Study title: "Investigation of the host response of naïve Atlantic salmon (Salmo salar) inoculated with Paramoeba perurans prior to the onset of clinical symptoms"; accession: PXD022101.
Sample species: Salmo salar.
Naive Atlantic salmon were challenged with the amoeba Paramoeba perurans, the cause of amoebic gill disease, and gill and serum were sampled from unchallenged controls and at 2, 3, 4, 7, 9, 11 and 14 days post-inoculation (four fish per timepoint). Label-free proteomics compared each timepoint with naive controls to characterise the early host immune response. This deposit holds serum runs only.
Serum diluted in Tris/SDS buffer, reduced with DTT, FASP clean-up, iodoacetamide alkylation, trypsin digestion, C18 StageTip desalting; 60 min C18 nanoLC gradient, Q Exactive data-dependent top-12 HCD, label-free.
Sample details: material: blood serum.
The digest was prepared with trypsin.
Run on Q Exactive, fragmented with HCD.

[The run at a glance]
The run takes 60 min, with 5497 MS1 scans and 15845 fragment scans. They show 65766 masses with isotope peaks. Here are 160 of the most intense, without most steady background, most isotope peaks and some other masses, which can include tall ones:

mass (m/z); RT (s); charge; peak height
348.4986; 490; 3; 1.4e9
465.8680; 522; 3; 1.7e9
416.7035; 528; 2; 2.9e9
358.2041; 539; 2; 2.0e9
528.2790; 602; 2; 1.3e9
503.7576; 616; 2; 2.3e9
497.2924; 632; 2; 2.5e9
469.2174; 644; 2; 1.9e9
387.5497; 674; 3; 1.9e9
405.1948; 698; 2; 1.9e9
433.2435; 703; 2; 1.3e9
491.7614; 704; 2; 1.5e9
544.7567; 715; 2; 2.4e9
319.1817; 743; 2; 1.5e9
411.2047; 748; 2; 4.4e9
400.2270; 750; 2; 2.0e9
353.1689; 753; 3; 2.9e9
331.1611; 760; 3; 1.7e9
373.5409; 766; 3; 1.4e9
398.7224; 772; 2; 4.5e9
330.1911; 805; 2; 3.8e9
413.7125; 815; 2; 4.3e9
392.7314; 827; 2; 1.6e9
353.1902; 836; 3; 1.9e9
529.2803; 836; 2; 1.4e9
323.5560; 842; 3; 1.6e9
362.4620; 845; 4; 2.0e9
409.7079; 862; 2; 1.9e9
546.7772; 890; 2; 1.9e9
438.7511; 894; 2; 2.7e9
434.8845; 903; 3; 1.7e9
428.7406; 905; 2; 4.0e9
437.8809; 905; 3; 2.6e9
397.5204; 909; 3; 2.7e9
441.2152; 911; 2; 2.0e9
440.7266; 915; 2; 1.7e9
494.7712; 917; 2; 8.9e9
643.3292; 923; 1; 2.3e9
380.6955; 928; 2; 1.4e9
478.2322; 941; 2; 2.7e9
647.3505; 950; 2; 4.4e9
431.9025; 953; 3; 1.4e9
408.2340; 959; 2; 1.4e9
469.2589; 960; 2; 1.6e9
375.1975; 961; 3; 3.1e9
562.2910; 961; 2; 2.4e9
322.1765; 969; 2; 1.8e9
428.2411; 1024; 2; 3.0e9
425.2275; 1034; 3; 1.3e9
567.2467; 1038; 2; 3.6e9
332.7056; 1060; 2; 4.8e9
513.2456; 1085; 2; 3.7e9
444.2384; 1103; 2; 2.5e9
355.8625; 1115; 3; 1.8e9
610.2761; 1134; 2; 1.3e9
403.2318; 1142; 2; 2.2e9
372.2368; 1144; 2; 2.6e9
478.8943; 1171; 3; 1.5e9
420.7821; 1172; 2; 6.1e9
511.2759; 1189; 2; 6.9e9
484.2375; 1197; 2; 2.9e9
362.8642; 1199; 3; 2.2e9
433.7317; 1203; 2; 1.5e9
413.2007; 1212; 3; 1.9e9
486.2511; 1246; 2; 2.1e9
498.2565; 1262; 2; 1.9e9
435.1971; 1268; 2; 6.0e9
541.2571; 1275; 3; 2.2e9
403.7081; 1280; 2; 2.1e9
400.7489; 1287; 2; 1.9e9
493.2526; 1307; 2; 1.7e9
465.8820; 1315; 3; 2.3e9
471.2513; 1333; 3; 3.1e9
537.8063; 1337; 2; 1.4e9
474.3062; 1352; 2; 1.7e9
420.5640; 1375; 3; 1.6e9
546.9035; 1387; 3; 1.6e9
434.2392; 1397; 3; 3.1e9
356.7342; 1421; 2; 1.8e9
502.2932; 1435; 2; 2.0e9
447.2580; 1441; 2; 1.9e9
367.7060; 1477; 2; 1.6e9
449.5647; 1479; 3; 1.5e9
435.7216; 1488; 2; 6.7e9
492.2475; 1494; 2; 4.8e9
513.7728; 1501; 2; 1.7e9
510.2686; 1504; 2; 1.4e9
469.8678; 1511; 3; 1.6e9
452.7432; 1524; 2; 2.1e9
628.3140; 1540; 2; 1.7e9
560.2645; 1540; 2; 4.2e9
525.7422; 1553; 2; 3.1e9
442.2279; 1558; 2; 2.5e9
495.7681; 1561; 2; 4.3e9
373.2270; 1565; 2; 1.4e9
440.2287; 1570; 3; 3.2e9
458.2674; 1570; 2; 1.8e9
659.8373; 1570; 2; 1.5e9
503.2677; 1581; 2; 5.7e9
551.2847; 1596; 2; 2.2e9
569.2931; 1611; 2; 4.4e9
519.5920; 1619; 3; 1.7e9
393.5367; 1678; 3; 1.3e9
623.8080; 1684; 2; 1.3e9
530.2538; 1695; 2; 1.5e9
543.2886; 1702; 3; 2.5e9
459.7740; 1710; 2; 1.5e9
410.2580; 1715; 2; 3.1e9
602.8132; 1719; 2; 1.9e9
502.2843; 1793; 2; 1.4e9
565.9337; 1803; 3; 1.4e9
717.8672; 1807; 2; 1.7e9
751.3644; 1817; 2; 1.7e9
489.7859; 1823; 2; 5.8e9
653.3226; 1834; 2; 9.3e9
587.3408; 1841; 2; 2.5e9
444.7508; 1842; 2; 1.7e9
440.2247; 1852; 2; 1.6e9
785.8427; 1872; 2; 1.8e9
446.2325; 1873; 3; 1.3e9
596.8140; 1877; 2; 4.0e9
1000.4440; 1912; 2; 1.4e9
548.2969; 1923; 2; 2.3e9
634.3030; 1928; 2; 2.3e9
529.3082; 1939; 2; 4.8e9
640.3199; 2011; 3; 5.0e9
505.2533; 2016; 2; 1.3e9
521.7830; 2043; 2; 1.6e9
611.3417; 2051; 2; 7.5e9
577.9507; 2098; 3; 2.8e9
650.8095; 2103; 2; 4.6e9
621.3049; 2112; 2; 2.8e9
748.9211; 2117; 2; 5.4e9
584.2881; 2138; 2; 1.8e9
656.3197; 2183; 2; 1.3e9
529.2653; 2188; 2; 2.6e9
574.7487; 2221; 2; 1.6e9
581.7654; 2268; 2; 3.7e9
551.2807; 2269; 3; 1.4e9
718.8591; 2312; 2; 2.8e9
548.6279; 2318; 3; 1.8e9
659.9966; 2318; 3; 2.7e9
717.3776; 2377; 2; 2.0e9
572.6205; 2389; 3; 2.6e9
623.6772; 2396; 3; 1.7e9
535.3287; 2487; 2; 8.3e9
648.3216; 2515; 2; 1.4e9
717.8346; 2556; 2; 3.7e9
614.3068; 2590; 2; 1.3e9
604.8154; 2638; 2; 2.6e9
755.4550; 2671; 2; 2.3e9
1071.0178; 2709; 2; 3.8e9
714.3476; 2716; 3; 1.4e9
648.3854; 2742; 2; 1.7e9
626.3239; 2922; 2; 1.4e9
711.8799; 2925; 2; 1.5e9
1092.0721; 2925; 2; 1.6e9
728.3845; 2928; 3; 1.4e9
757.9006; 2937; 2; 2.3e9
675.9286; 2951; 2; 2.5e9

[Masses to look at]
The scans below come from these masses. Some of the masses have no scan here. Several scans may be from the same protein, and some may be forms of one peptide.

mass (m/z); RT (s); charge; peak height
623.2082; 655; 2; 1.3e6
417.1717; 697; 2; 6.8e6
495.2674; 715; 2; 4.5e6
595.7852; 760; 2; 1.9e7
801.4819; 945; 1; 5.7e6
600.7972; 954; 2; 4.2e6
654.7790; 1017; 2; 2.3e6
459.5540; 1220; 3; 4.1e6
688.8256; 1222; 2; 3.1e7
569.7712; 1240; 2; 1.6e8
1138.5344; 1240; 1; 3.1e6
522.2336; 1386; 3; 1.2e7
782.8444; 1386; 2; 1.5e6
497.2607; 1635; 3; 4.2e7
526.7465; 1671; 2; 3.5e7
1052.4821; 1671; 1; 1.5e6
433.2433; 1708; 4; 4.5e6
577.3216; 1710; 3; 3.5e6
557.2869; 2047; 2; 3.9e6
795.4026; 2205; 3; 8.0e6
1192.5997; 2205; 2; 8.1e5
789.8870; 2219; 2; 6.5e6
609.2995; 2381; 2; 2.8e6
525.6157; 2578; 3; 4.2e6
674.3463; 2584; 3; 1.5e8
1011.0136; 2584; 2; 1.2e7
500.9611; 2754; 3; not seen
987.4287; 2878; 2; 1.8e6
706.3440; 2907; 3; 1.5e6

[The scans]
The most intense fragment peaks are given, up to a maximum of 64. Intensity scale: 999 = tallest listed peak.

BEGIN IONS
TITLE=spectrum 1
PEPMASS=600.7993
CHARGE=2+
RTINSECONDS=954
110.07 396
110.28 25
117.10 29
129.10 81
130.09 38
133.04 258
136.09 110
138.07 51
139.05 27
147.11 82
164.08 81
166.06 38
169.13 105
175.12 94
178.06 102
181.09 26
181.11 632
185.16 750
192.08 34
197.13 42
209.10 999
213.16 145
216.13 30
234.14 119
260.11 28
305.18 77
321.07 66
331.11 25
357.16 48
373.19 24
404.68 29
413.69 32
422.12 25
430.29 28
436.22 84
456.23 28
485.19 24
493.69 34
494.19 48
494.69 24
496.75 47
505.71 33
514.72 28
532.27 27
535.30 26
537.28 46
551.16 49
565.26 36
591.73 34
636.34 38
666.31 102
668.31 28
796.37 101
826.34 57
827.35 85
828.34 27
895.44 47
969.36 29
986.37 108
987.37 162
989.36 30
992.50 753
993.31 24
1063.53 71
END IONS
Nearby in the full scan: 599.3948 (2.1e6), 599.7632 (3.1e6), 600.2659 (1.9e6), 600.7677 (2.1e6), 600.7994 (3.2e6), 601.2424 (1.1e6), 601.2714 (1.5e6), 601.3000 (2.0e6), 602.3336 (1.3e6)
Shortlist:
#1 HAPVC[Carbamidomethyl]VYGAAR | almost certain, 99%
From: von Willebrand factor (vwf, A0ABM3CDC4)
Peak identities:
- 110.07: Imm-H
- 133.04: Imm-C(cam)
- 169.13: internal PV-CO
- 175.12: y1+
- 181.11: a2+
- 197.13: internal PV
- 209.10: b2+
- 260.11: internal VC[Carbamidomethyl]
- 357.16: internal PVC[Carbamidomethyl]
- 456.23: internal PVC[Carbamidomethyl]V
- 496.75: y9++
- 532.27: y10++
- 537.28: y5+
- 636.34: y6+
- 796.37: y7+
- 895.44: y8+
- 992.50: y9+
- 1063.53: y10+

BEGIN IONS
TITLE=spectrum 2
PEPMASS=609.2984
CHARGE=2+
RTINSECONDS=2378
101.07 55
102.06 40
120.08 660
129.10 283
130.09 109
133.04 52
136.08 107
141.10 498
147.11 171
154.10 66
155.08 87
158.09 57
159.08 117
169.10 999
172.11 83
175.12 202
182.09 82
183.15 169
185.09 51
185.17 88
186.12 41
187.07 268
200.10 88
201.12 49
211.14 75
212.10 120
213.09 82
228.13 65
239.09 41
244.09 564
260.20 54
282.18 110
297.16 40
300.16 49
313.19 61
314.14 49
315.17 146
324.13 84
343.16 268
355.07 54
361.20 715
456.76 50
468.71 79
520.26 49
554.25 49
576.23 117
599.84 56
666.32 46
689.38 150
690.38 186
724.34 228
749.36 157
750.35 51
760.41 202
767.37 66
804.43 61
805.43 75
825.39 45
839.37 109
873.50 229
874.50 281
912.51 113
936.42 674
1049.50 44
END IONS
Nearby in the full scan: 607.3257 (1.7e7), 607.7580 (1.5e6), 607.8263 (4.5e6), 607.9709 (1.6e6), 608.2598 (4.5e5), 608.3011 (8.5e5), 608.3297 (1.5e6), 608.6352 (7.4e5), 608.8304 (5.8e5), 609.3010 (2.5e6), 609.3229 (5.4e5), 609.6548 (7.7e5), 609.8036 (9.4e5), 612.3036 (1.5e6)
Shortlist:
#1 APIPDTFDWR | almost certain, 99%
From: Cathepsin S (CATS, C0HDJ6)
Peak identities:
- 120.08: Imm-F
- 141.10: a2+
- 158.09: y1-NH3+
- 169.10: b2+
- 175.12: y1+
- 183.15: internal PI-CO
- 185.09: internal PD-CO
- 211.14: internal PI
- 213.09: internal PD
- 282.18: b3+
- 314.14: internal PDT
- 361.20: y2+
- 468.71: y7++
- 576.23: internal PDTFD
- 724.34: y5+
- 839.37: y6+
- 936.42: y7+
- 1049.50: y8+

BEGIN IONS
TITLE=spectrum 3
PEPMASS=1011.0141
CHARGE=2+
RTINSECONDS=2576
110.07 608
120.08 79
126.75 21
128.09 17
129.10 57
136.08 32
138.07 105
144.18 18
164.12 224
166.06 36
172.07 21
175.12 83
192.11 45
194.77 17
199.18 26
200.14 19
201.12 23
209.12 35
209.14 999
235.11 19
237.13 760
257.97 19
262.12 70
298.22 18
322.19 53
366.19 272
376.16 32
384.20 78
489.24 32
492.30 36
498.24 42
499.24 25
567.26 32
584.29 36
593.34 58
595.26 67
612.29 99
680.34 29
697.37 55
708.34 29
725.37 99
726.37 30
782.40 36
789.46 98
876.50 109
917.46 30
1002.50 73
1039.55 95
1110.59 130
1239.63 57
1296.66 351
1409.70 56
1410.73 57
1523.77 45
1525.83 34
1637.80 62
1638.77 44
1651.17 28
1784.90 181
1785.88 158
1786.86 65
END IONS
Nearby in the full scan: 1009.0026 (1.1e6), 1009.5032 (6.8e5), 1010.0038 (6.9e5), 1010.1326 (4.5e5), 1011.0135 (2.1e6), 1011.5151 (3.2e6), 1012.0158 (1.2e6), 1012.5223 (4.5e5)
Shortlist:
#1 HVFNNIGEAYSPVTGIFR | almost certain, 99%
From: Heavy metal-binding protein HIP isoform X1 (LOC123743801, A0ABM3F4X4)
Peak identities:
- 110.07: Imm-H
- 120.08: Imm-F
- 136.08: Imm-Y
- 175.12: y1+
- 201.12: internal VT
- 209.14: a2+
- 235.11: internal AY
- 237.13: b2+
- 262.12: internal FN
- 322.19: y2+
- 366.19: b3-H2O+
- 376.16: internal FNN
- 384.20: b3+
- 489.24: internal FNNI
- 492.30: y4+
- 498.24: b4+
- 584.29: a5+
- 593.34: y5+
- 595.26: b5-NH3+
- 612.29: b5+
- 697.37: a6+
- 708.34: b6-NH3+
- 725.37: b6+
- 782.40: b7+
- 789.46: y7+
- 876.50: y8+
- 1002.50: prec-NH3++
- 1039.55: y9+
- 1110.59: y10+
- 1239.63: y11+
- 1296.66: y12+
- 1523.77: y14+
- 1637.80: y15+
- 1784.90: y16+

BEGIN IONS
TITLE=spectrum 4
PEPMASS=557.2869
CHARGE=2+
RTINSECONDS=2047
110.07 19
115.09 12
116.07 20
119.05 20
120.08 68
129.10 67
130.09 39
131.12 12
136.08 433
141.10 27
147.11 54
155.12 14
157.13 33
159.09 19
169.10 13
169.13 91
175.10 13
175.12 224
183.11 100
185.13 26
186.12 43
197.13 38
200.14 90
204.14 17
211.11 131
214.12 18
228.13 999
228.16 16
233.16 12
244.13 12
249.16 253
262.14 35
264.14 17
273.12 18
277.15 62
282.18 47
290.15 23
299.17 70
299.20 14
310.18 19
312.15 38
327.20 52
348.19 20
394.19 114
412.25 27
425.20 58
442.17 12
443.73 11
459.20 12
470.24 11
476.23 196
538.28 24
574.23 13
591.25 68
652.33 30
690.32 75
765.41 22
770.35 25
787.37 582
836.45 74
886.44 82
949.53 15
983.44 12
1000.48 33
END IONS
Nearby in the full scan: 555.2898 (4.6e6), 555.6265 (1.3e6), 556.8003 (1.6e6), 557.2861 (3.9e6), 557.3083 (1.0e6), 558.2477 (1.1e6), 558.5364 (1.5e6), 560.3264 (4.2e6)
Shortlist:
#1 INVPVDWDR | almost certain, 99%
From: Plastin-2 (LOC106586483, A0A1S3PNW8)
Peak identities:
- 159.09: Imm-W
- 169.13: internal VP-CO
- 175.12: y1+
- 186.12: internal NV-CO
- 197.13: internal VP
- 200.14: a2+
- 211.11: b2-NH3+
- 214.12: internal NV
- 228.13: b2+
- 273.12: y2-NH3+
- 290.15: y2+
- 310.18: b3-NH3+
- 312.15: internal PVD
- 327.20: b3+
- 394.19: y6++
- 443.73: y7++
- 459.20: y3-NH3+
- 476.23: y3+
- 574.23: y4-NH3+
- 591.25: y4+
- 690.32: y5+
- 770.35: y6-NH3+
- 787.37: y6+
- 886.44: y7+
- 1000.48: y8+

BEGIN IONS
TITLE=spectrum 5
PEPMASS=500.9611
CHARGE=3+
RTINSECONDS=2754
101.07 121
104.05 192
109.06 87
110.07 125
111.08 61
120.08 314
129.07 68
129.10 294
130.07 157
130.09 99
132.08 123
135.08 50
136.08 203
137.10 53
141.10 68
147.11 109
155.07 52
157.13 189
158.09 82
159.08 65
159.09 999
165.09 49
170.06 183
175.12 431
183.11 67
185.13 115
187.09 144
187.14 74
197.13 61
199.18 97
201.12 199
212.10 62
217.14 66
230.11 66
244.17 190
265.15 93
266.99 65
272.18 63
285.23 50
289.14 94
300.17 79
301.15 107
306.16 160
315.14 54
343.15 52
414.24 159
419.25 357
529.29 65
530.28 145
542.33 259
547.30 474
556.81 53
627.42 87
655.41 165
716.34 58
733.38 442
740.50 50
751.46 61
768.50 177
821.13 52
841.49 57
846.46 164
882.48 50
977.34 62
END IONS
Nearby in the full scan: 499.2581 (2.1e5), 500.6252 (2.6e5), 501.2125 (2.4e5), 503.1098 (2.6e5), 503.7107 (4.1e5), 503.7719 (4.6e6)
Shortlist:
#1 KLTQALLWQLMR | almost certain, 99%
From: Plastin-2 (LOC106586483, A0A1S3PNW8)
Peak identities:
- 101.07: Imm-Q
- 104.05: Imm-M
- 157.13: internal AL-CO
- 158.09: y1-NH3+
- 159.09: Imm-W
- 175.12: y1+
- 185.13: internal AL
- 212.10: internal TQ-H2O
- 230.11: internal TQ
- 272.18: internal LW-CO
- 289.14: y2-NH3+
- 300.17: internal LW
- 301.15: internal TQA
- 306.16: y2+
- 315.14: internal WQ
- 414.24: internal LTQA
- 419.25: y3+
- 529.29: y4-H2O+
- 530.28: y4-NH3+
- 542.33: b5+
- 547.30: y4+
- 627.42: a6+
- 655.41: b6+
- 733.38: y5+
- 740.50: a7+
- 751.46: b7-NH3+
- 768.50: b7+
- 846.46: y6+

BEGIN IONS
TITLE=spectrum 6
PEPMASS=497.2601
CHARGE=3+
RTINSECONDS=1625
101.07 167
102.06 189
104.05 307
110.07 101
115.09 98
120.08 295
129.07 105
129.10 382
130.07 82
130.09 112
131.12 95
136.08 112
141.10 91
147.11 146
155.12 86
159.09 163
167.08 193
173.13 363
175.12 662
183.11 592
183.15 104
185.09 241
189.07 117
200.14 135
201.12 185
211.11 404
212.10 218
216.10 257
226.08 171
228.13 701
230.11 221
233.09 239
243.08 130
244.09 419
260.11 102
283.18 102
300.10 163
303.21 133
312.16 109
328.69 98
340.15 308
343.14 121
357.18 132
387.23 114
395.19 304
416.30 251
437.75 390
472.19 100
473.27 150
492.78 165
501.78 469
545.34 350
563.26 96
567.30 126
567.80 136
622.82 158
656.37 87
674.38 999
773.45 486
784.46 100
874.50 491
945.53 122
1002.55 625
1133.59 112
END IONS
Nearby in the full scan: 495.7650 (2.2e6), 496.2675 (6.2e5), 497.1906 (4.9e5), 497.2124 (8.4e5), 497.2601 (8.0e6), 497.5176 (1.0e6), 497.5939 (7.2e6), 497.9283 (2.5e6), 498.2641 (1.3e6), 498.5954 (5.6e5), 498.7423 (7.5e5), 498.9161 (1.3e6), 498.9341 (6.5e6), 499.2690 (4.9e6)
Shortlist:
#1 LNEMGATVEELKR | almost certain, 99%
From: Heavy metal-binding protein HIP isoform X1 (LOC123743801, A0ABM3F4X4)
Peak identities:
- 101.07: internal GA-CO
- 102.06: Imm-E
- 104.05: Imm-M
- 129.07: internal GA
- 173.13: internal TV-CO
- 175.12: y1+
- 183.11: internal TV-H2O
- 189.07: internal MG
- 200.14: a2+
- 201.12: internal TV
- 211.11: b2-NH3+
- 212.10: internal GAT-H2O
- 216.10: internal NE-CO
- 226.08: internal NE-H2O
- 228.13: b2+
- 230.11: internal GAT
- 244.09: internal NE
- 260.11: internal MGA
- 303.21: y2+
- 328.69: y5-H2O++
- 340.15: b3-NH3+
- 357.18: b3+
- 387.23: y6++
- 416.30: y3+
- 437.75: y7++
- 473.27: y8++
- 492.78: y9-H2O++
- 501.78: y9++
- 545.34: y4+
- 567.30: y10++
- 567.80: y10++ 13C
- 622.82: y11-H2O++
- 656.37: y5-H2O+
- 674.38: y5+
- 773.45: y6+
- 874.50: y7+
- 945.53: y8+
- 1002.55: y9+
- 1133.59: y10+

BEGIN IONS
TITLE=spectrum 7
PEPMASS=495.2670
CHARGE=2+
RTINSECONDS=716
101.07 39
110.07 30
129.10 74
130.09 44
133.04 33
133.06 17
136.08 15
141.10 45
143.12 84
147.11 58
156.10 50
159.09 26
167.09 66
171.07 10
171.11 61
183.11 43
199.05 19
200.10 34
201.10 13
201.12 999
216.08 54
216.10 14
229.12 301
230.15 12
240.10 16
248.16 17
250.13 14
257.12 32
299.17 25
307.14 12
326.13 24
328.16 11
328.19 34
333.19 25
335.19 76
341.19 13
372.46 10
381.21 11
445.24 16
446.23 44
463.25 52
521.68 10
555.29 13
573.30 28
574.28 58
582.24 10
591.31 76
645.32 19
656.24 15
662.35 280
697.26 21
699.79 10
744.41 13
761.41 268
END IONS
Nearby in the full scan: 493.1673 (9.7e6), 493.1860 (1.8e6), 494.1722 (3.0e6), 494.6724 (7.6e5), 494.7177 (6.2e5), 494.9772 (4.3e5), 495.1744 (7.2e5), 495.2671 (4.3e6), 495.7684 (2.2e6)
Shortlist:
#1 DIVAQQSTK | almost certain, 99%
From: Heavy metal-binding protein HIP isoform X1 (LOC123743801, A0ABM3F4X4)
Peak identities:
- 101.07: Imm-Q
- 129.10: y1-H2O+
- 130.09: y1-NH3+
- 143.12: internal VA-CO
- 147.11: y1+
- 171.11: internal VA
- 200.10: internal AQ
- 201.12: a2+
- 216.10: internal QS
- 229.12: b2+
- 230.15: y2-H2O+
- 248.16: y2+
- 257.12: internal QQ
- 299.17: internal VAQ
- 328.19: b3+
- 335.19: y3+
- 381.21: y7++
- 445.24: y4-H2O+
- 446.23: y4-NH3+
- 463.25: y4+
- 573.30: y5-H2O+
- 574.28: y5-NH3+
- 591.31: y5+
- 645.32: y6-NH3+
- 662.35: y6+
- 761.41: y7+

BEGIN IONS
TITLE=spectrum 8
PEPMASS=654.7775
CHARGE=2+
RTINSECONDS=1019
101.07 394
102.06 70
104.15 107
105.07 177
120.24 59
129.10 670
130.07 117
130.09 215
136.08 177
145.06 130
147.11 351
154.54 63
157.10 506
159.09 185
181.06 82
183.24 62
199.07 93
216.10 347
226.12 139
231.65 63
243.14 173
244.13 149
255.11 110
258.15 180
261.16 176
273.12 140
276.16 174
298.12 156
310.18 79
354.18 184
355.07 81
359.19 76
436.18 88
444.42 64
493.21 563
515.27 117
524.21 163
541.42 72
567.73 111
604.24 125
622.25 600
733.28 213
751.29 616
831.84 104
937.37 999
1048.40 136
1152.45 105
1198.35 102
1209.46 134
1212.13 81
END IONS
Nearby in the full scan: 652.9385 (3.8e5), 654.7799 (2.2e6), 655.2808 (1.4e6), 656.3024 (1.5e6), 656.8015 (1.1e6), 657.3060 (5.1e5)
Shortlist:
#1 VGSQWEEGC[Carbamidomethyl]EK | almost certain, 99%
From: von Willebrand factor (vwf, A0ABM3CDC4)
Peak identities:
- 101.07: Imm-Q
- 102.06: Imm-E
- 129.10: a2+
- 130.09: y1-NH3+
- 145.06: internal GS
- 147.11: y1+
- 157.10: b2+
- 159.09: Imm-W
- 216.10: internal SQ
- 226.12: b3-H2O+
- 244.13: b3+
- 255.11: internal GSQ-H2O
- 258.15: y2-H2O+
- 273.12: internal GSQ
- 276.16: y2+
- 354.18: b4-H2O+
- 436.18: y3+
- 493.21: y4+
- 524.21: y8-H2O++
- 567.73: y9-H2O++
- 604.24: y5-H2O+
- 622.25: y5+
- 733.28: y6-H2O+
- 751.29: y6+
- 937.37: y7+
- 1048.40: y8-NH3+
- 1152.45: y9+

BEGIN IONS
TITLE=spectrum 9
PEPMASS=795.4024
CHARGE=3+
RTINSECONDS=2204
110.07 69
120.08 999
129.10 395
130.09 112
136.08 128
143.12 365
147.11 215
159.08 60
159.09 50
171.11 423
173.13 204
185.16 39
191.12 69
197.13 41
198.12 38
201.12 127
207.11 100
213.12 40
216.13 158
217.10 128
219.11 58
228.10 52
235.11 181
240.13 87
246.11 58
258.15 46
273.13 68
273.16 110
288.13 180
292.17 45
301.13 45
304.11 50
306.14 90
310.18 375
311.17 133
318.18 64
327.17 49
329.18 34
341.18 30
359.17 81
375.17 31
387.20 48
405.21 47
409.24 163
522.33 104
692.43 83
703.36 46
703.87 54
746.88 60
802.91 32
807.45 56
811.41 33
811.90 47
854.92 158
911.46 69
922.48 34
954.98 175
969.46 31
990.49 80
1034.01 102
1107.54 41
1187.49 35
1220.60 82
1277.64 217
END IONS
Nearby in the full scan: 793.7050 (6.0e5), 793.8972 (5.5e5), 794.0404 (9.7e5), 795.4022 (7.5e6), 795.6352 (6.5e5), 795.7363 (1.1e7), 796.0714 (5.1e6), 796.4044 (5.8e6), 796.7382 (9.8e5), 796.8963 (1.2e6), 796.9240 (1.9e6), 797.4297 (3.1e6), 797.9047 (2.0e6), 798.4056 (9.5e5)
Shortlist:
#1 VAFSASLSESKGPNSDDGILVYK | almost certain, 99%
From: Heavy metal-binding protein HIP isoform X1 (LOC123743801, A0ABM3F4X4)
Peak identities:
- 120.08: Imm-F
- 129.10: y1-H2O+
- 130.09: y1-NH3+
- 136.08: Imm-Y
- 143.12: a2+
- 147.11: y1+
- 159.08: internal SA
- 171.11: b2+
- 173.13: internal SL-CO
- 191.12: internal AF-CO
- 198.12: internal SK-H2O
- 201.12: internal SL
- 207.11: internal FS-CO
- 216.13: internal SK
- 217.10: internal FS-H2O
- 219.11: internal AF
- 228.10: internal SAS-H2O
- 235.11: internal FS
- 246.11: internal SAS
- 288.13: internal AFS-H2O
- 292.17: y2-H2O+
- 304.11: internal SES
- 306.14: internal AFS
- 310.18: y2+
- 318.18: b3+
- 387.20: b4-H2O+
- 405.21: b4+
- 409.24: y3+
- 522.33: y4+
- 692.43: y6+
- 703.36: y13++
- 703.87: y13++ 13C
- 746.88: y14++
- 807.45: y7+
- 811.41: y15++
- 854.92: y16++
- 911.46: y17++
- 922.48: y8+
- 954.98: y18++
- 990.49: y19++
- 1034.01: y20++
- 1107.54: y21++
- 1220.60: y11+
- 1277.64: y12+

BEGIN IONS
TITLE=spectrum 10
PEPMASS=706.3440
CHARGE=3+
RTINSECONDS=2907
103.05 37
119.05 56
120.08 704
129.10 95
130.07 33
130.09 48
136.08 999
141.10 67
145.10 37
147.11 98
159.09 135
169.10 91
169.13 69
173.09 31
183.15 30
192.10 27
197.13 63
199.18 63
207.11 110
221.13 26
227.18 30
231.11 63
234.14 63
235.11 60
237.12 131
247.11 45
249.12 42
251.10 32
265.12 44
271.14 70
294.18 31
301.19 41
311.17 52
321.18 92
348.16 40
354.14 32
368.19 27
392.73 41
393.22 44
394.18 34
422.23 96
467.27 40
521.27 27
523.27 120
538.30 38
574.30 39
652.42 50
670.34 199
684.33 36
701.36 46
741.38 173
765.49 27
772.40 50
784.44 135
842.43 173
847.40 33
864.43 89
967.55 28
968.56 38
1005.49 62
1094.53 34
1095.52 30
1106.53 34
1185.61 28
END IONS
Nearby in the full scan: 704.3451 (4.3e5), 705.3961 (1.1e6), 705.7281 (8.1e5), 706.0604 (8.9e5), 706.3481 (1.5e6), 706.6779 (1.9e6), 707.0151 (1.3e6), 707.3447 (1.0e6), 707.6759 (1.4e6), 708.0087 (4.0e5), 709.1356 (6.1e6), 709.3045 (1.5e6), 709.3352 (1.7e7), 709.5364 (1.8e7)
Shortlist:
#1 APVNGVYYFTYTAFTTSSK | almost certain, 99%
From: Heavy metal-binding protein HIP isoform X1 (LOC123743801, A0ABM3F4X4)
Peak identities:
- 120.08: Imm-F
- 129.10: y1-H2O+
- 130.09: y1-NH3+
- 136.08: Imm-Y
- 141.10: a2+
- 145.10: internal TA-CO
- 147.11: y1+
- 169.10: b2+
- 169.13: internal PV-CO
- 173.09: internal TA
- 197.13: internal PV
- 221.13: internal FT-CO
- 231.11: internal FT-H2O
- 234.14: y2+
- 237.12: internal TY-CO
- 247.11: internal TY-H2O
- 249.12: internal FT
- 265.12: internal TY
- 271.14: internal VNG
- 311.17: internal PVN
- 321.18: y3+
- 368.19: internal PVNG
- 422.23: y4+
- 521.27: b6-NH3+
- 523.27: y5+
- 538.30: b6+
- 670.34: y6+
- 684.33: b7-NH3+
- 701.36: b7+
- 741.38: y7+
- 842.43: y8+
- 847.40: b8-NH3+
- 864.43: b8+
- 1005.49: y9+
- 1094.53: b10-H2O+
- 1095.52: b10-NH3+
- 1106.53: y10+
Likely also present: LRTPALLSDYSLPIC[Carbamidomethyl]LGPK, 3+, precursor 705.40. Ions: y3+ 301.19, y5+ 574.30, b6+ 652.42, b7+ 765.49, y7+ 784.44

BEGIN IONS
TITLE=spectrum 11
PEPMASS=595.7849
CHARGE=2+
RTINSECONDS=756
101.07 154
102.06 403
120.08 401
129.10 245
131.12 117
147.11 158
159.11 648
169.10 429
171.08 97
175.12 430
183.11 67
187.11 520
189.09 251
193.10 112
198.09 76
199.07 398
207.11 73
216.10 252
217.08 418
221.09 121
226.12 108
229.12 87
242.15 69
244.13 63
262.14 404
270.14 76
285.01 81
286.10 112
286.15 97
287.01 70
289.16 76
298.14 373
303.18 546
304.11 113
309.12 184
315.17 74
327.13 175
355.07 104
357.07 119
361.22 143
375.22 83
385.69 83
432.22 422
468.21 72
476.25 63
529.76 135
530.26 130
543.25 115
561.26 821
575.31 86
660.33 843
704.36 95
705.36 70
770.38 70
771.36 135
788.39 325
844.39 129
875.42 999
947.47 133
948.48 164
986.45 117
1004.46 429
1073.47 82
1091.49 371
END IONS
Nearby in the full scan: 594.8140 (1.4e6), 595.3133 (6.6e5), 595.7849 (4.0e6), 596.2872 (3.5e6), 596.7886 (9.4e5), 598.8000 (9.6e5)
Shortlist:
#1 VSESQVEEQR | almost certain, 99%
From: Heavy metal-binding protein HIP isoform X1 (LOC123743801, A0ABM3F4X4)
Peak identities:
- 101.07: Imm-Q
- 102.06: Imm-E
- 159.11: a2+
- 169.10: b2-H2O+
- 175.12: y1+
- 187.11: b2+
- 189.09: internal SE-CO
- 198.09: internal SQ-H2O
- 199.07: internal SE-H2O
- 216.10: internal SQ
- 217.08: internal SE
- 229.12: internal VE
- 286.10: internal SES-H2O
- 286.15: y2-NH3+
- 298.14: b3-H2O+
- 303.18: y2+
- 304.11: internal SES
- 315.17: internal SQV
- 385.69: y6-H2O++
- 432.22: y3+
- 543.25: y4-H2O+
- 561.26: y4+
- 660.33: y5+
- 770.38: y6-H2O+
- 771.36: y6-NH3+
- 788.39: y6+
- 875.42: y7+
- 986.45: y8-H2O+
- 1004.46: y8+
- 1091.49: y9+
Likely also present: IQDKEVDVSR, 2+, precursor 594.81. Ions: b2+ 242.15, y3+ 361.22, y4+ 476.25, y5+ 575.31, y6+ 704.36, y8+ 947.47

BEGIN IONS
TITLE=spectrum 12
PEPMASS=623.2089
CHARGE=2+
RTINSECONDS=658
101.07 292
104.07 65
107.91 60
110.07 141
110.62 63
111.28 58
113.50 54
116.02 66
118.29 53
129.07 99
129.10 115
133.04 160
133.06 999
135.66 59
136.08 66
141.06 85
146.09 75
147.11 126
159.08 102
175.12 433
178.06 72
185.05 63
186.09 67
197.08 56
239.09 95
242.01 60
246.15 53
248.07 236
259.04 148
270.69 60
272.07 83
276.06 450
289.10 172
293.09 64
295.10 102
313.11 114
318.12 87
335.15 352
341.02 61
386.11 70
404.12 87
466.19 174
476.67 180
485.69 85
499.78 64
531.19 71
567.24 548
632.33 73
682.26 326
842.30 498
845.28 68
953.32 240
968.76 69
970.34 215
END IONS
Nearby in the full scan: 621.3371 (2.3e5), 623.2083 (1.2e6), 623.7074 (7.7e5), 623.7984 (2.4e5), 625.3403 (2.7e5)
Shortlist:
#1 DC[Carbamidomethyl]QC[Carbamidomethyl]DTMC[Carbamidomethyl]R | almost certain, 99%
From: Vitronectin (LOC106581031, A0A1S3NSE7)
Peak identities:
- 101.07: Imm-Q
- 133.04: Imm-C(cam)
- 175.12: y1+
- 248.07: a2+
- 276.06: b2+
- 289.10: internal C[Carbamidomethyl]Q
- 318.12: y2-NH3+
- 335.15: y2+
- 386.11: b3-H2O+
- 404.12: b3+
- 466.19: y3+
- 476.67: y7-H2O++
- 485.69: y7++
- 567.24: y4+
- 682.26: y5+
- 842.30: y6+
- 953.32: y7-NH3+

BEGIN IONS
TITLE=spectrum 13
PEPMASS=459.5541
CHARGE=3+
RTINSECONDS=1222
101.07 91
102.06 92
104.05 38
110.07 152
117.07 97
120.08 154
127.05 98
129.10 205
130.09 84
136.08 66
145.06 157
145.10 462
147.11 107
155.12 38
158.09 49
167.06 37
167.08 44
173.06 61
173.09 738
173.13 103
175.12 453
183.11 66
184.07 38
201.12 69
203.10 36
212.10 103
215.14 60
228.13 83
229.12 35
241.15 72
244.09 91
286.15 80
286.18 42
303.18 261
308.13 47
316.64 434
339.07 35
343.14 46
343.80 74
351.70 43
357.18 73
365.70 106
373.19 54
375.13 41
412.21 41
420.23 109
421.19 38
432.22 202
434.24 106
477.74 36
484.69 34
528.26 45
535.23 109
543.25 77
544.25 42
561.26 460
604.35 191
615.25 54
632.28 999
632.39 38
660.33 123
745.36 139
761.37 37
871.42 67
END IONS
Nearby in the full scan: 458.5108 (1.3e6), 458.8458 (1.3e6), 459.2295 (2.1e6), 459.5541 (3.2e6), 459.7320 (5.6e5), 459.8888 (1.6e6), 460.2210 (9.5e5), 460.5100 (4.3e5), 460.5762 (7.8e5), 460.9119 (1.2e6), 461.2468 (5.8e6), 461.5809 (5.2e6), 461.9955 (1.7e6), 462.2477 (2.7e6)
Shortlist:
#1 LNEMGATVEEQR | almost certain, 99%
From: Heavy metal-binding protein HIP isoform X1 (LOC123743801, A0ABM3F4X4)
Peak identities:
- 101.07: Imm-Q
- 102.06: Imm-E
- 104.05: Imm-M
- 158.09: y1-NH3+
- 175.12: y1+
- 228.13: b2+
- 286.15: y2-NH3+
- 303.18: y2+
- 357.18: b3+
- 375.13: internal NEM
- 432.22: y3+
- 543.25: y4-H2O+
- 561.26: y4+
- 632.28: y11++
- 660.33: y5+
- 761.37: y6+
- 871.42: y8-H2O+

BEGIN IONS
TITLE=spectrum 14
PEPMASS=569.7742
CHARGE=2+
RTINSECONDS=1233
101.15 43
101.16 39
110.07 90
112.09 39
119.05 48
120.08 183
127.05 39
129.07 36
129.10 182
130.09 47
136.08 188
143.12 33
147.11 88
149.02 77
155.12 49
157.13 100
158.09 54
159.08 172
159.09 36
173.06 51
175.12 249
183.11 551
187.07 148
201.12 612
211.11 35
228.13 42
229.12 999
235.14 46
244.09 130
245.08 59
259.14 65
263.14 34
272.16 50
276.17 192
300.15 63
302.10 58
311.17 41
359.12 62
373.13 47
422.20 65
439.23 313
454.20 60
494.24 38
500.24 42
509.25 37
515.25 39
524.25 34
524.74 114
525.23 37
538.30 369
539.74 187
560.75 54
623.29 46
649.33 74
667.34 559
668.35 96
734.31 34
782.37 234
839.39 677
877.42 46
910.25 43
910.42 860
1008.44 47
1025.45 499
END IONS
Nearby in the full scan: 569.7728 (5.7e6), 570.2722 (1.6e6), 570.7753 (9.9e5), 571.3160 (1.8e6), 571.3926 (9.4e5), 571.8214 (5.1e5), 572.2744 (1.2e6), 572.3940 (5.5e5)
Shortlist:
#1 LDAGDEVYTR | almost certain, 99%
From: Heavy metal-binding protein HIP isoform X1 (LOC123743801, A0ABM3F4X4)
Peak identities:
- 112.09: Imm-R-NH3
- 129.07: internal AG
- 136.08: Imm-Y
- 158.09: y1-NH3+
- 159.08: internal DA-CO
- 173.06: internal GD
- 175.12: y1+
- 187.07: internal DA
- 201.12: a2+
- 211.11: b2-H2O+
- 229.12: b2+
- 235.14: internal VY-CO
- 244.09: internal DAG
- 245.08: internal DE
- 259.14: y2-NH3+
- 263.14: internal VY
- 272.16: a3+
- 276.17: y2+
- 300.15: b3+
- 302.10: internal GDE
- 359.12: internal DAGD
- 373.13: internal AGDE
- 422.20: y3-NH3+
- 439.23: y3+
- 454.20: b5-H2O+
- 538.30: y4+
- 649.33: y5-H2O+
- 667.34: y5+
- 782.37: y6+
- 839.39: y7+
- 910.42: y8+
- 1025.45: y9+

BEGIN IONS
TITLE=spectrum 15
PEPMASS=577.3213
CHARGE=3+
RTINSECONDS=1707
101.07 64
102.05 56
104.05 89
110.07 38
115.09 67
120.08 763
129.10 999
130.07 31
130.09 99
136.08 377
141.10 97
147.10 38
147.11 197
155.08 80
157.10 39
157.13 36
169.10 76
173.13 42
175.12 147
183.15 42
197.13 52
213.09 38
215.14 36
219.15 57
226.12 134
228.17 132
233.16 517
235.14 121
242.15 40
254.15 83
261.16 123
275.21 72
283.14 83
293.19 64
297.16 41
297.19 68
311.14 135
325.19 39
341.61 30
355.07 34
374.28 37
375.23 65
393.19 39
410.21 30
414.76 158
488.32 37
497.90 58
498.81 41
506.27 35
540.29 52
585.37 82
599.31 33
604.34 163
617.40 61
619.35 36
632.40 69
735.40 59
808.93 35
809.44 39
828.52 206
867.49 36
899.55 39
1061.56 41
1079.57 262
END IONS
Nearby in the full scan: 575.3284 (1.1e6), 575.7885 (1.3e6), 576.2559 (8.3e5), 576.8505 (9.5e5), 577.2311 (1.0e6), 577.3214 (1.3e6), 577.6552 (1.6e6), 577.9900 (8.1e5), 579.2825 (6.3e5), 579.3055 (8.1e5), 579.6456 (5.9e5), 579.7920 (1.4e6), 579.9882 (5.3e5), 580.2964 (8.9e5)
Shortlist:
#1 LFYVKPDSYSGVVKK | almost certain, 99%
From: Leukocyte cell-derived chemotaxin-2 isoform X1 (LOC106604583, A0A1S3RSY3)
Peak identities:
- 120.08: Imm-F
- 129.10: y1-H2O+
- 130.09: y1-NH3+
- 136.08: Imm-Y
- 147.11: y1+
- 157.10: internal GV
- 213.09: internal PD
- 228.17: internal VK
- 233.16: a2+
- 261.16: b2+
- 275.21: y2+
- 283.14: internal FY-CO
- 311.14: internal FY
- 374.28: y3+
- 410.21: internal FYV
- 540.29: y10++
- 604.34: y11++
- 617.40: y6+
- 735.40: y13++
- 808.93: y14++
- 809.44: y14++ 13C
- 867.49: y8+
- 1061.56: y10-H2O+
- 1079.57: y10+

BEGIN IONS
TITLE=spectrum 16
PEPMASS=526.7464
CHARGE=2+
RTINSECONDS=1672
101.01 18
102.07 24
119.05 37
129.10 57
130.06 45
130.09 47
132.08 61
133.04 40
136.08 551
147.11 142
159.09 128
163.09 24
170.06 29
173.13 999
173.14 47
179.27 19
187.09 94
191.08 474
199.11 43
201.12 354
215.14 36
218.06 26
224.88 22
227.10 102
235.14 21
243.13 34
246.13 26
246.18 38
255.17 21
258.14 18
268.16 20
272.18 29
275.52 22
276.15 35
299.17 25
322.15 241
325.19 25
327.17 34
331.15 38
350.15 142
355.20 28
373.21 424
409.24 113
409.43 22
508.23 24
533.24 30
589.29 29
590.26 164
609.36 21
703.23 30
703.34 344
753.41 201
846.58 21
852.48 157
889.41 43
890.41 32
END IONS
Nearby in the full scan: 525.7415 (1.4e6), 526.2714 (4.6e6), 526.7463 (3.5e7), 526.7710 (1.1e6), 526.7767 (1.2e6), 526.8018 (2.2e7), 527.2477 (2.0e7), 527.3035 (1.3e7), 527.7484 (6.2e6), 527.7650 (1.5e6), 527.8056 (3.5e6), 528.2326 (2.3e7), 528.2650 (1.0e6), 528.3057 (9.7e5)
Shortlist:
#1 YWLGC[Carbamidomethyl]PEK | almost certain, 99%
From: Vitronectin (LOC106581031, A0A1S3NSE7)
Peak identities:
- 129.10: y1-H2O+
- 130.09: y1-NH3+
- 133.04: Imm-C(cam)
- 136.08: Imm-Y
- 147.11: y1+
- 159.09: Imm-W
- 258.14: y2-H2O+
- 276.15: y2+
- 322.15: a2+
- 331.15: internal LGC[Carbamidomethyl]
- 350.15: b2+
- 355.20: y3-H2O+
- 373.21: y3+
- 533.24: y4+
- 590.26: y5+
- 703.34: y6+
- 889.41: y7+
Likely also present: SLVGSSIYVK, 2+, precursor 526.80. Ions: b2+ 201.12, y2+ 246.18, y3+ 409.24, y5+ 609.36, y7+ 753.41, y8+ 852.48

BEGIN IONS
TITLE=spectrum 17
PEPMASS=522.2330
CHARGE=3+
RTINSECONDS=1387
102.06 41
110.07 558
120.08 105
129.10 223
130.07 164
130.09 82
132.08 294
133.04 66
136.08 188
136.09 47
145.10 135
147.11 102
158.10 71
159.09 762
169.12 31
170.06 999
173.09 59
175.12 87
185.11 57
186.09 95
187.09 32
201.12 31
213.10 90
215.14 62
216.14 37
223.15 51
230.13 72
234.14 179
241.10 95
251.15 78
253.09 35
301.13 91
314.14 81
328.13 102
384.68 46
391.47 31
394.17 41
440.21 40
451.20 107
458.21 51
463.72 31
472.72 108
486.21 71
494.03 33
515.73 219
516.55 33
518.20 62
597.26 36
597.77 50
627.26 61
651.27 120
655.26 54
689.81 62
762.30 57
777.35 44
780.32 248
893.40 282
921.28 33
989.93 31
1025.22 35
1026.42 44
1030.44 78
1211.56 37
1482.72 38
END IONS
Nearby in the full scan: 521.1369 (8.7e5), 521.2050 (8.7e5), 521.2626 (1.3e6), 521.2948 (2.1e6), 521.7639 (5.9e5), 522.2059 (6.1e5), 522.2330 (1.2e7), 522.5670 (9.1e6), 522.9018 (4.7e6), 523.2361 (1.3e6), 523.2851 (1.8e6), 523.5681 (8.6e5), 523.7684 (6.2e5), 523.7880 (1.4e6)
Shortlist:
#1 WANYHLEEAGC[Carbamidomethyl]SK | almost certain, 99%
From: Plastin-2 (LOC106586483, A0A1S3PNW8)
Peak identities:
- 102.06: Imm-E
- 110.07: Imm-H
- 129.10: y1-H2O+
- 130.09: y1-NH3+
- 133.04: Imm-C(cam)
- 136.08: Imm-Y
- 147.11: y1+
- 159.09: Imm-W
- 186.09: internal AN
- 216.14: y2-H2O+
- 223.15: internal HL-CO
- 230.13: a2+
- 234.14: y2+
- 251.15: internal HL
- 301.13: internal YH
- 328.13: b5-NH3++
- 384.68: b6-NH3++
- 394.17: y3+
- 451.20: y4+
- 486.21: internal ANYH
- 515.73: y9++
- 516.55: prec-NH3+++
- 518.20: b4-NH3+
- 597.26: y10++
- 597.77: y10++ 13C
- 651.27: y6+
- 655.26: b5-NH3+
- 689.81: y12++
- 762.30: y7-H2O+
- 780.32: y7+
- 893.40: y8+
- 1026.42: b8-NH3+

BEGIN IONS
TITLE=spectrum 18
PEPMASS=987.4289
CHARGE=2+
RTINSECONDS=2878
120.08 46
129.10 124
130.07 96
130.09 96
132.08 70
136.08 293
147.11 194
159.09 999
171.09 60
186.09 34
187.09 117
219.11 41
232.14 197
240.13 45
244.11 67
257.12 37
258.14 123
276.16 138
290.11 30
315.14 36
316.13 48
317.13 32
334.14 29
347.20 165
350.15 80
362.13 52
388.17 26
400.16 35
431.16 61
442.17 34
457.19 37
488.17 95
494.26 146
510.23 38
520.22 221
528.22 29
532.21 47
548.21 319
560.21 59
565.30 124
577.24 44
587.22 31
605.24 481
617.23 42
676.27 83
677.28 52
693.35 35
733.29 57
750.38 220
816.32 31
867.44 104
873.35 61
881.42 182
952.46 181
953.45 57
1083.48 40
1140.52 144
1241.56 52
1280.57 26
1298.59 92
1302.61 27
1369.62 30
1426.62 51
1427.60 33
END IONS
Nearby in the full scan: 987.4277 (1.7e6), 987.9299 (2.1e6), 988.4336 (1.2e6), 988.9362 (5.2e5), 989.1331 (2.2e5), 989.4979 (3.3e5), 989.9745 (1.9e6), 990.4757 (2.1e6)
Shortlist:
#1 [Gln->pyro-Glu]-QSYWGAGTGMAMGQAFAEK | almost certain, 99%
From: Vitronectin (LOC106581031, A0A1S3NSE7)
Peak identities:
- 120.08: Imm-F
- 129.10: y1-H2O+
- 130.09: y1-NH3+
- 136.08: Imm-Y
- 147.11: y1+
- 159.09: Imm-W
- 186.09: internal GQ
- 219.11: internal AF
- 244.11: internal WG
- 257.12: internal GQA
- 258.14: y2-H2O+
- 276.16: y2+
- 315.14: internal WGA
- 317.13: internal MGQ
- 334.14: a3+
- 350.15: internal YW
- 362.13: b3+
- 388.17: internal AMGQ
- 494.26: y4+
- 520.22: a4+
- 548.21: b4+
- 565.30: y5+
- 577.24: a5+
- 587.22: b5-H2O+
- 605.24: b5+
- 676.27: b6+
- 693.35: y6+
- 733.29: b7+
- 750.38: y7+
- 816.32: b8-H2O+
- 873.35: b9-H2O+
- 881.42: y8+
- 952.46: y9+
- 1083.48: y10+
- 1140.52: y11+
- 1241.56: y12+
- 1280.57: y13-H2O+
- 1298.59: y13+
- 1369.62: y14+

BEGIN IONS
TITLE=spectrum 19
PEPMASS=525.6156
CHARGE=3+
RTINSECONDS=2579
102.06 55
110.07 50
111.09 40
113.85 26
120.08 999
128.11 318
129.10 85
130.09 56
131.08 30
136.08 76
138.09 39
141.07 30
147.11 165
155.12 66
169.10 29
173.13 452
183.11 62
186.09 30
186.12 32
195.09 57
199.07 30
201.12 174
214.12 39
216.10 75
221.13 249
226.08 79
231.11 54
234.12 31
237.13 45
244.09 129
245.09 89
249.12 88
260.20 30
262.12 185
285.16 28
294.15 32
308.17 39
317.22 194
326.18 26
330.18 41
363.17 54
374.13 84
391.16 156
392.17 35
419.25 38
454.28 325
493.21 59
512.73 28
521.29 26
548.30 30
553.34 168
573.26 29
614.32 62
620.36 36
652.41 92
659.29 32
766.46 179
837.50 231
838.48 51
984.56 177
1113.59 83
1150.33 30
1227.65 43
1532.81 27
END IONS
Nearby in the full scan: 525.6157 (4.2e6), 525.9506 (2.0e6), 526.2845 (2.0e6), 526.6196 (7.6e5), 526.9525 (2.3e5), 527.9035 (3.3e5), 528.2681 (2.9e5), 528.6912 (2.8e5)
Shortlist:
#1 VTFNEFANVVHGLK | almost certain, 99%
From: Plastin-2 (LOC106586483, A0A1S3PNW8)
Peak identities:
- 102.06: Imm-E
- 110.07: Imm-H
- 120.08: Imm-F
- 129.10: y1-H2O+
- 130.09: y1-NH3+
- 147.11: y1+
- 173.13: a2+
- 183.11: b2-H2O+
- 186.09: internal AN
- 186.12: internal NV-CO
- 195.09: internal HG
- 201.12: b2+
- 214.12: internal NV
- 216.10: internal NE-CO
- 221.13: internal TF-CO
- 226.08: internal NE-H2O
- 231.11: internal TF-H2O
- 234.12: internal FN-CO
- 237.13: internal VH
- 244.09: internal NE
- 249.12: internal TF
- 260.20: y2+
- 262.12: internal FN
- 285.16: internal ANV
- 294.15: internal VHG
- 308.17: internal HGL
- 317.22: y3+
- 330.18: b3-H2O+
- 391.16: internal FNE
- 419.25: y8++
- 454.28: y4+
- 548.30: y10-H2O++
- 553.34: y5+
- 573.26: b5-H2O+
- 614.32: y11++
- 652.41: y6+
- 766.46: y7+
- 837.50: y8+
- 984.56: y9+
- 1113.59: y10+
- 1227.65: y11+

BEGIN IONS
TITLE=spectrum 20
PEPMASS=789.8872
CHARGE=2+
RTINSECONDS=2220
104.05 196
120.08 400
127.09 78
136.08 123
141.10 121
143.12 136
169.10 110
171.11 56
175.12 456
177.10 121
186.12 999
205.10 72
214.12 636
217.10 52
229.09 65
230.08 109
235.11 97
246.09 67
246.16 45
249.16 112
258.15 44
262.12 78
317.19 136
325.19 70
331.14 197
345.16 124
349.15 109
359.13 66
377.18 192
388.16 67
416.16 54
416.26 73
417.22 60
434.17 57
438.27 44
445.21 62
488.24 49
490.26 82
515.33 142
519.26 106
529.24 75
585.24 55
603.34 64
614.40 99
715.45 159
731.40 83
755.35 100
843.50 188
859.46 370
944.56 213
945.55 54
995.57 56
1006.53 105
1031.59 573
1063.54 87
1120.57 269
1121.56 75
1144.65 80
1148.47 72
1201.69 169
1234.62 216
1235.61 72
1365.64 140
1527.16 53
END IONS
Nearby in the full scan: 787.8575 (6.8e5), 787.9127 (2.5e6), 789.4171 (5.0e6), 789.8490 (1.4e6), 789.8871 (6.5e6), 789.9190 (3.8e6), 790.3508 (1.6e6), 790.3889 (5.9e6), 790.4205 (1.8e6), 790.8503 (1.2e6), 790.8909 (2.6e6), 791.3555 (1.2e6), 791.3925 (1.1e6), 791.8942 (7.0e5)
Shortlist:
#1 NVMNGGFAGGALISDR | almost certain, 99%
From: Haptoglobin-like (LOC106598822, A0A1S3R0A6)
Peak identities:
- 104.05: Imm-M
- 120.08: Imm-F
- 175.12: y1+
- 177.10: internal GF-CO
- 186.12: a2+
- 205.10: internal GF
- 214.12: b2+
- 229.09: internal NGG
- 246.09: internal MN
- 262.12: internal GGF
- 345.16: b3+
- 377.18: y3+
- 490.26: y4+
- 603.34: y5+
- 731.40: y7+
- 859.46: y9+
- 1006.53: y10+
- 1120.57: y12+
- 1234.62: y13+
- 1365.64: y14+

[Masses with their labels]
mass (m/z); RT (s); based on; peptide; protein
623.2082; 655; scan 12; DC[Carbamidomethyl]QC[Carbamidomethyl]DTMC[Carbamidomethyl]R; Vitronectin (A0A1S3NSE7)
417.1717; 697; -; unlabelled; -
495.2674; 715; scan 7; DIVAQQSTK; Heavy metal-binding protein HIP isoform X1 (A0ABM3F4X4)
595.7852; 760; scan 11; VSESQVEEQR; Heavy metal-binding protein HIP isoform X1 (A0ABM3F4X4)
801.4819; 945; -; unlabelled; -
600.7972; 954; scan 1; HAPVC[Carbamidomethyl]VYGAAR; vwf
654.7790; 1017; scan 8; VGSQWEEGC[Carbamidomethyl]EK; vwf
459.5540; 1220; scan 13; LNEMGATVEEQR; Heavy metal-binding protein HIP isoform X1 (A0ABM3F4X4)
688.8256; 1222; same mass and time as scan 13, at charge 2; LNEMGATVEEQR; Heavy metal-binding protein HIP isoform X1 (A0ABM3F4X4)
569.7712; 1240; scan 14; LDAGDEVYTR; Heavy metal-binding protein HIP isoform X1 (A0ABM3F4X4)
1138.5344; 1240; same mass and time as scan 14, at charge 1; LDAGDEVYTR; Heavy metal-binding protein HIP isoform X1 (A0ABM3F4X4)
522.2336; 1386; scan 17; WANYHLEEAGC[Carbamidomethyl]SK; Plastin-2 (A0A1S3PNW8)
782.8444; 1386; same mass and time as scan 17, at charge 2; WANYHLEEAGC[Carbamidomethyl]SK; Plastin-2 (A0A1S3PNW8)
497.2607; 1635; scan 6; LNEMGATVEELKR; Heavy metal-binding protein HIP isoform X1 (A0ABM3F4X4)
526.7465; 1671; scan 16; YWLGC[Carbamidomethyl]PEK; Vitronectin (A0A1S3NSE7)
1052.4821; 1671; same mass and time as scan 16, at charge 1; YWLGC[Carbamidomethyl]PEK; Vitronectin (A0A1S3NSE7)
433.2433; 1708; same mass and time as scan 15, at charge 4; LFYVKPDSYSGVVKK; Leukocyte cell-derived chemotaxin-2 isoform X1 (A0A1S3RSY3)
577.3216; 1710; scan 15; LFYVKPDSYSGVVKK; Leukocyte cell-derived chemotaxin-2 isoform X1 (A0A1S3RSY3)
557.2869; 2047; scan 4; INVPVDWDR; Plastin-2 (A0A1S3PNW8)
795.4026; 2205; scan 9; VAFSASLSESKGPNSDDGILVYK; Heavy metal-binding protein HIP isoform X1 (A0ABM3F4X4)
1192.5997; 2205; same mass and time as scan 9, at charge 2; VAFSASLSESKGPNSDDGILVYK; Heavy metal-binding protein HIP isoform X1 (A0ABM3F4X4)
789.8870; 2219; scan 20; NVMNGGFAGGALISDR; Haptoglobin-like (A0A1S3R0A6)
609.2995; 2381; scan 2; APIPDTFDWR; CATS
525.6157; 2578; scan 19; VTFNEFANVVHGLK; Plastin-2 (A0A1S3PNW8)
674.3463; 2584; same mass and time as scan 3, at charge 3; HVFNNIGEAYSPVTGIFR; Heavy metal-binding protein HIP isoform X1 (A0ABM3F4X4)
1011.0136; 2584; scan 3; HVFNNIGEAYSPVTGIFR; Heavy metal-binding protein HIP isoform X1 (A0ABM3F4X4)
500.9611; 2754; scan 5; KLTQALLWQLMR; Plastin-2 (A0A1S3PNW8)
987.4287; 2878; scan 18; [Gln->pyro-Glu]-QSYWGAGTGMAMGQAFAEK; Vitronectin (A0A1S3NSE7)
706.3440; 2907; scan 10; APVNGVYYFTYTAFTTSSK; Heavy metal-binding protein HIP isoform X1 (A0ABM3F4X4)

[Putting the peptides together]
- Scans 1 and 8: 2 peptides of von Willebrand factor (vwf, A0ABM3CDC4). These scans cover residues 2191-2201 and 2516-2526 of its 2891 residues.
- Scans 3, 6, 7, 9, 10, 11, 13 and 14: 8 peptides of Heavy metal-binding protein HIP isoform X1 (LOC123743801, A0ABM3F4X4). These scans cover residues 39-48, 65-76, 84-92, 121-133, 141-200 and 235-244 of its 268 residues.
- Scans 4, 5, 17 and 19: 4 peptides of Plastin-2 (LOC106586483, A0A1S3PNW8). These scans cover residues 69-82, 273-285, 433-441 and 489-500 of its 626 residues.
- Scans 12, 16 and 18: 3 peptides of Vitronectin (LOC106581031, A0A1S3NSE7). These scans cover residues 35-43, 515-533 and 666-673 of its 680 residues.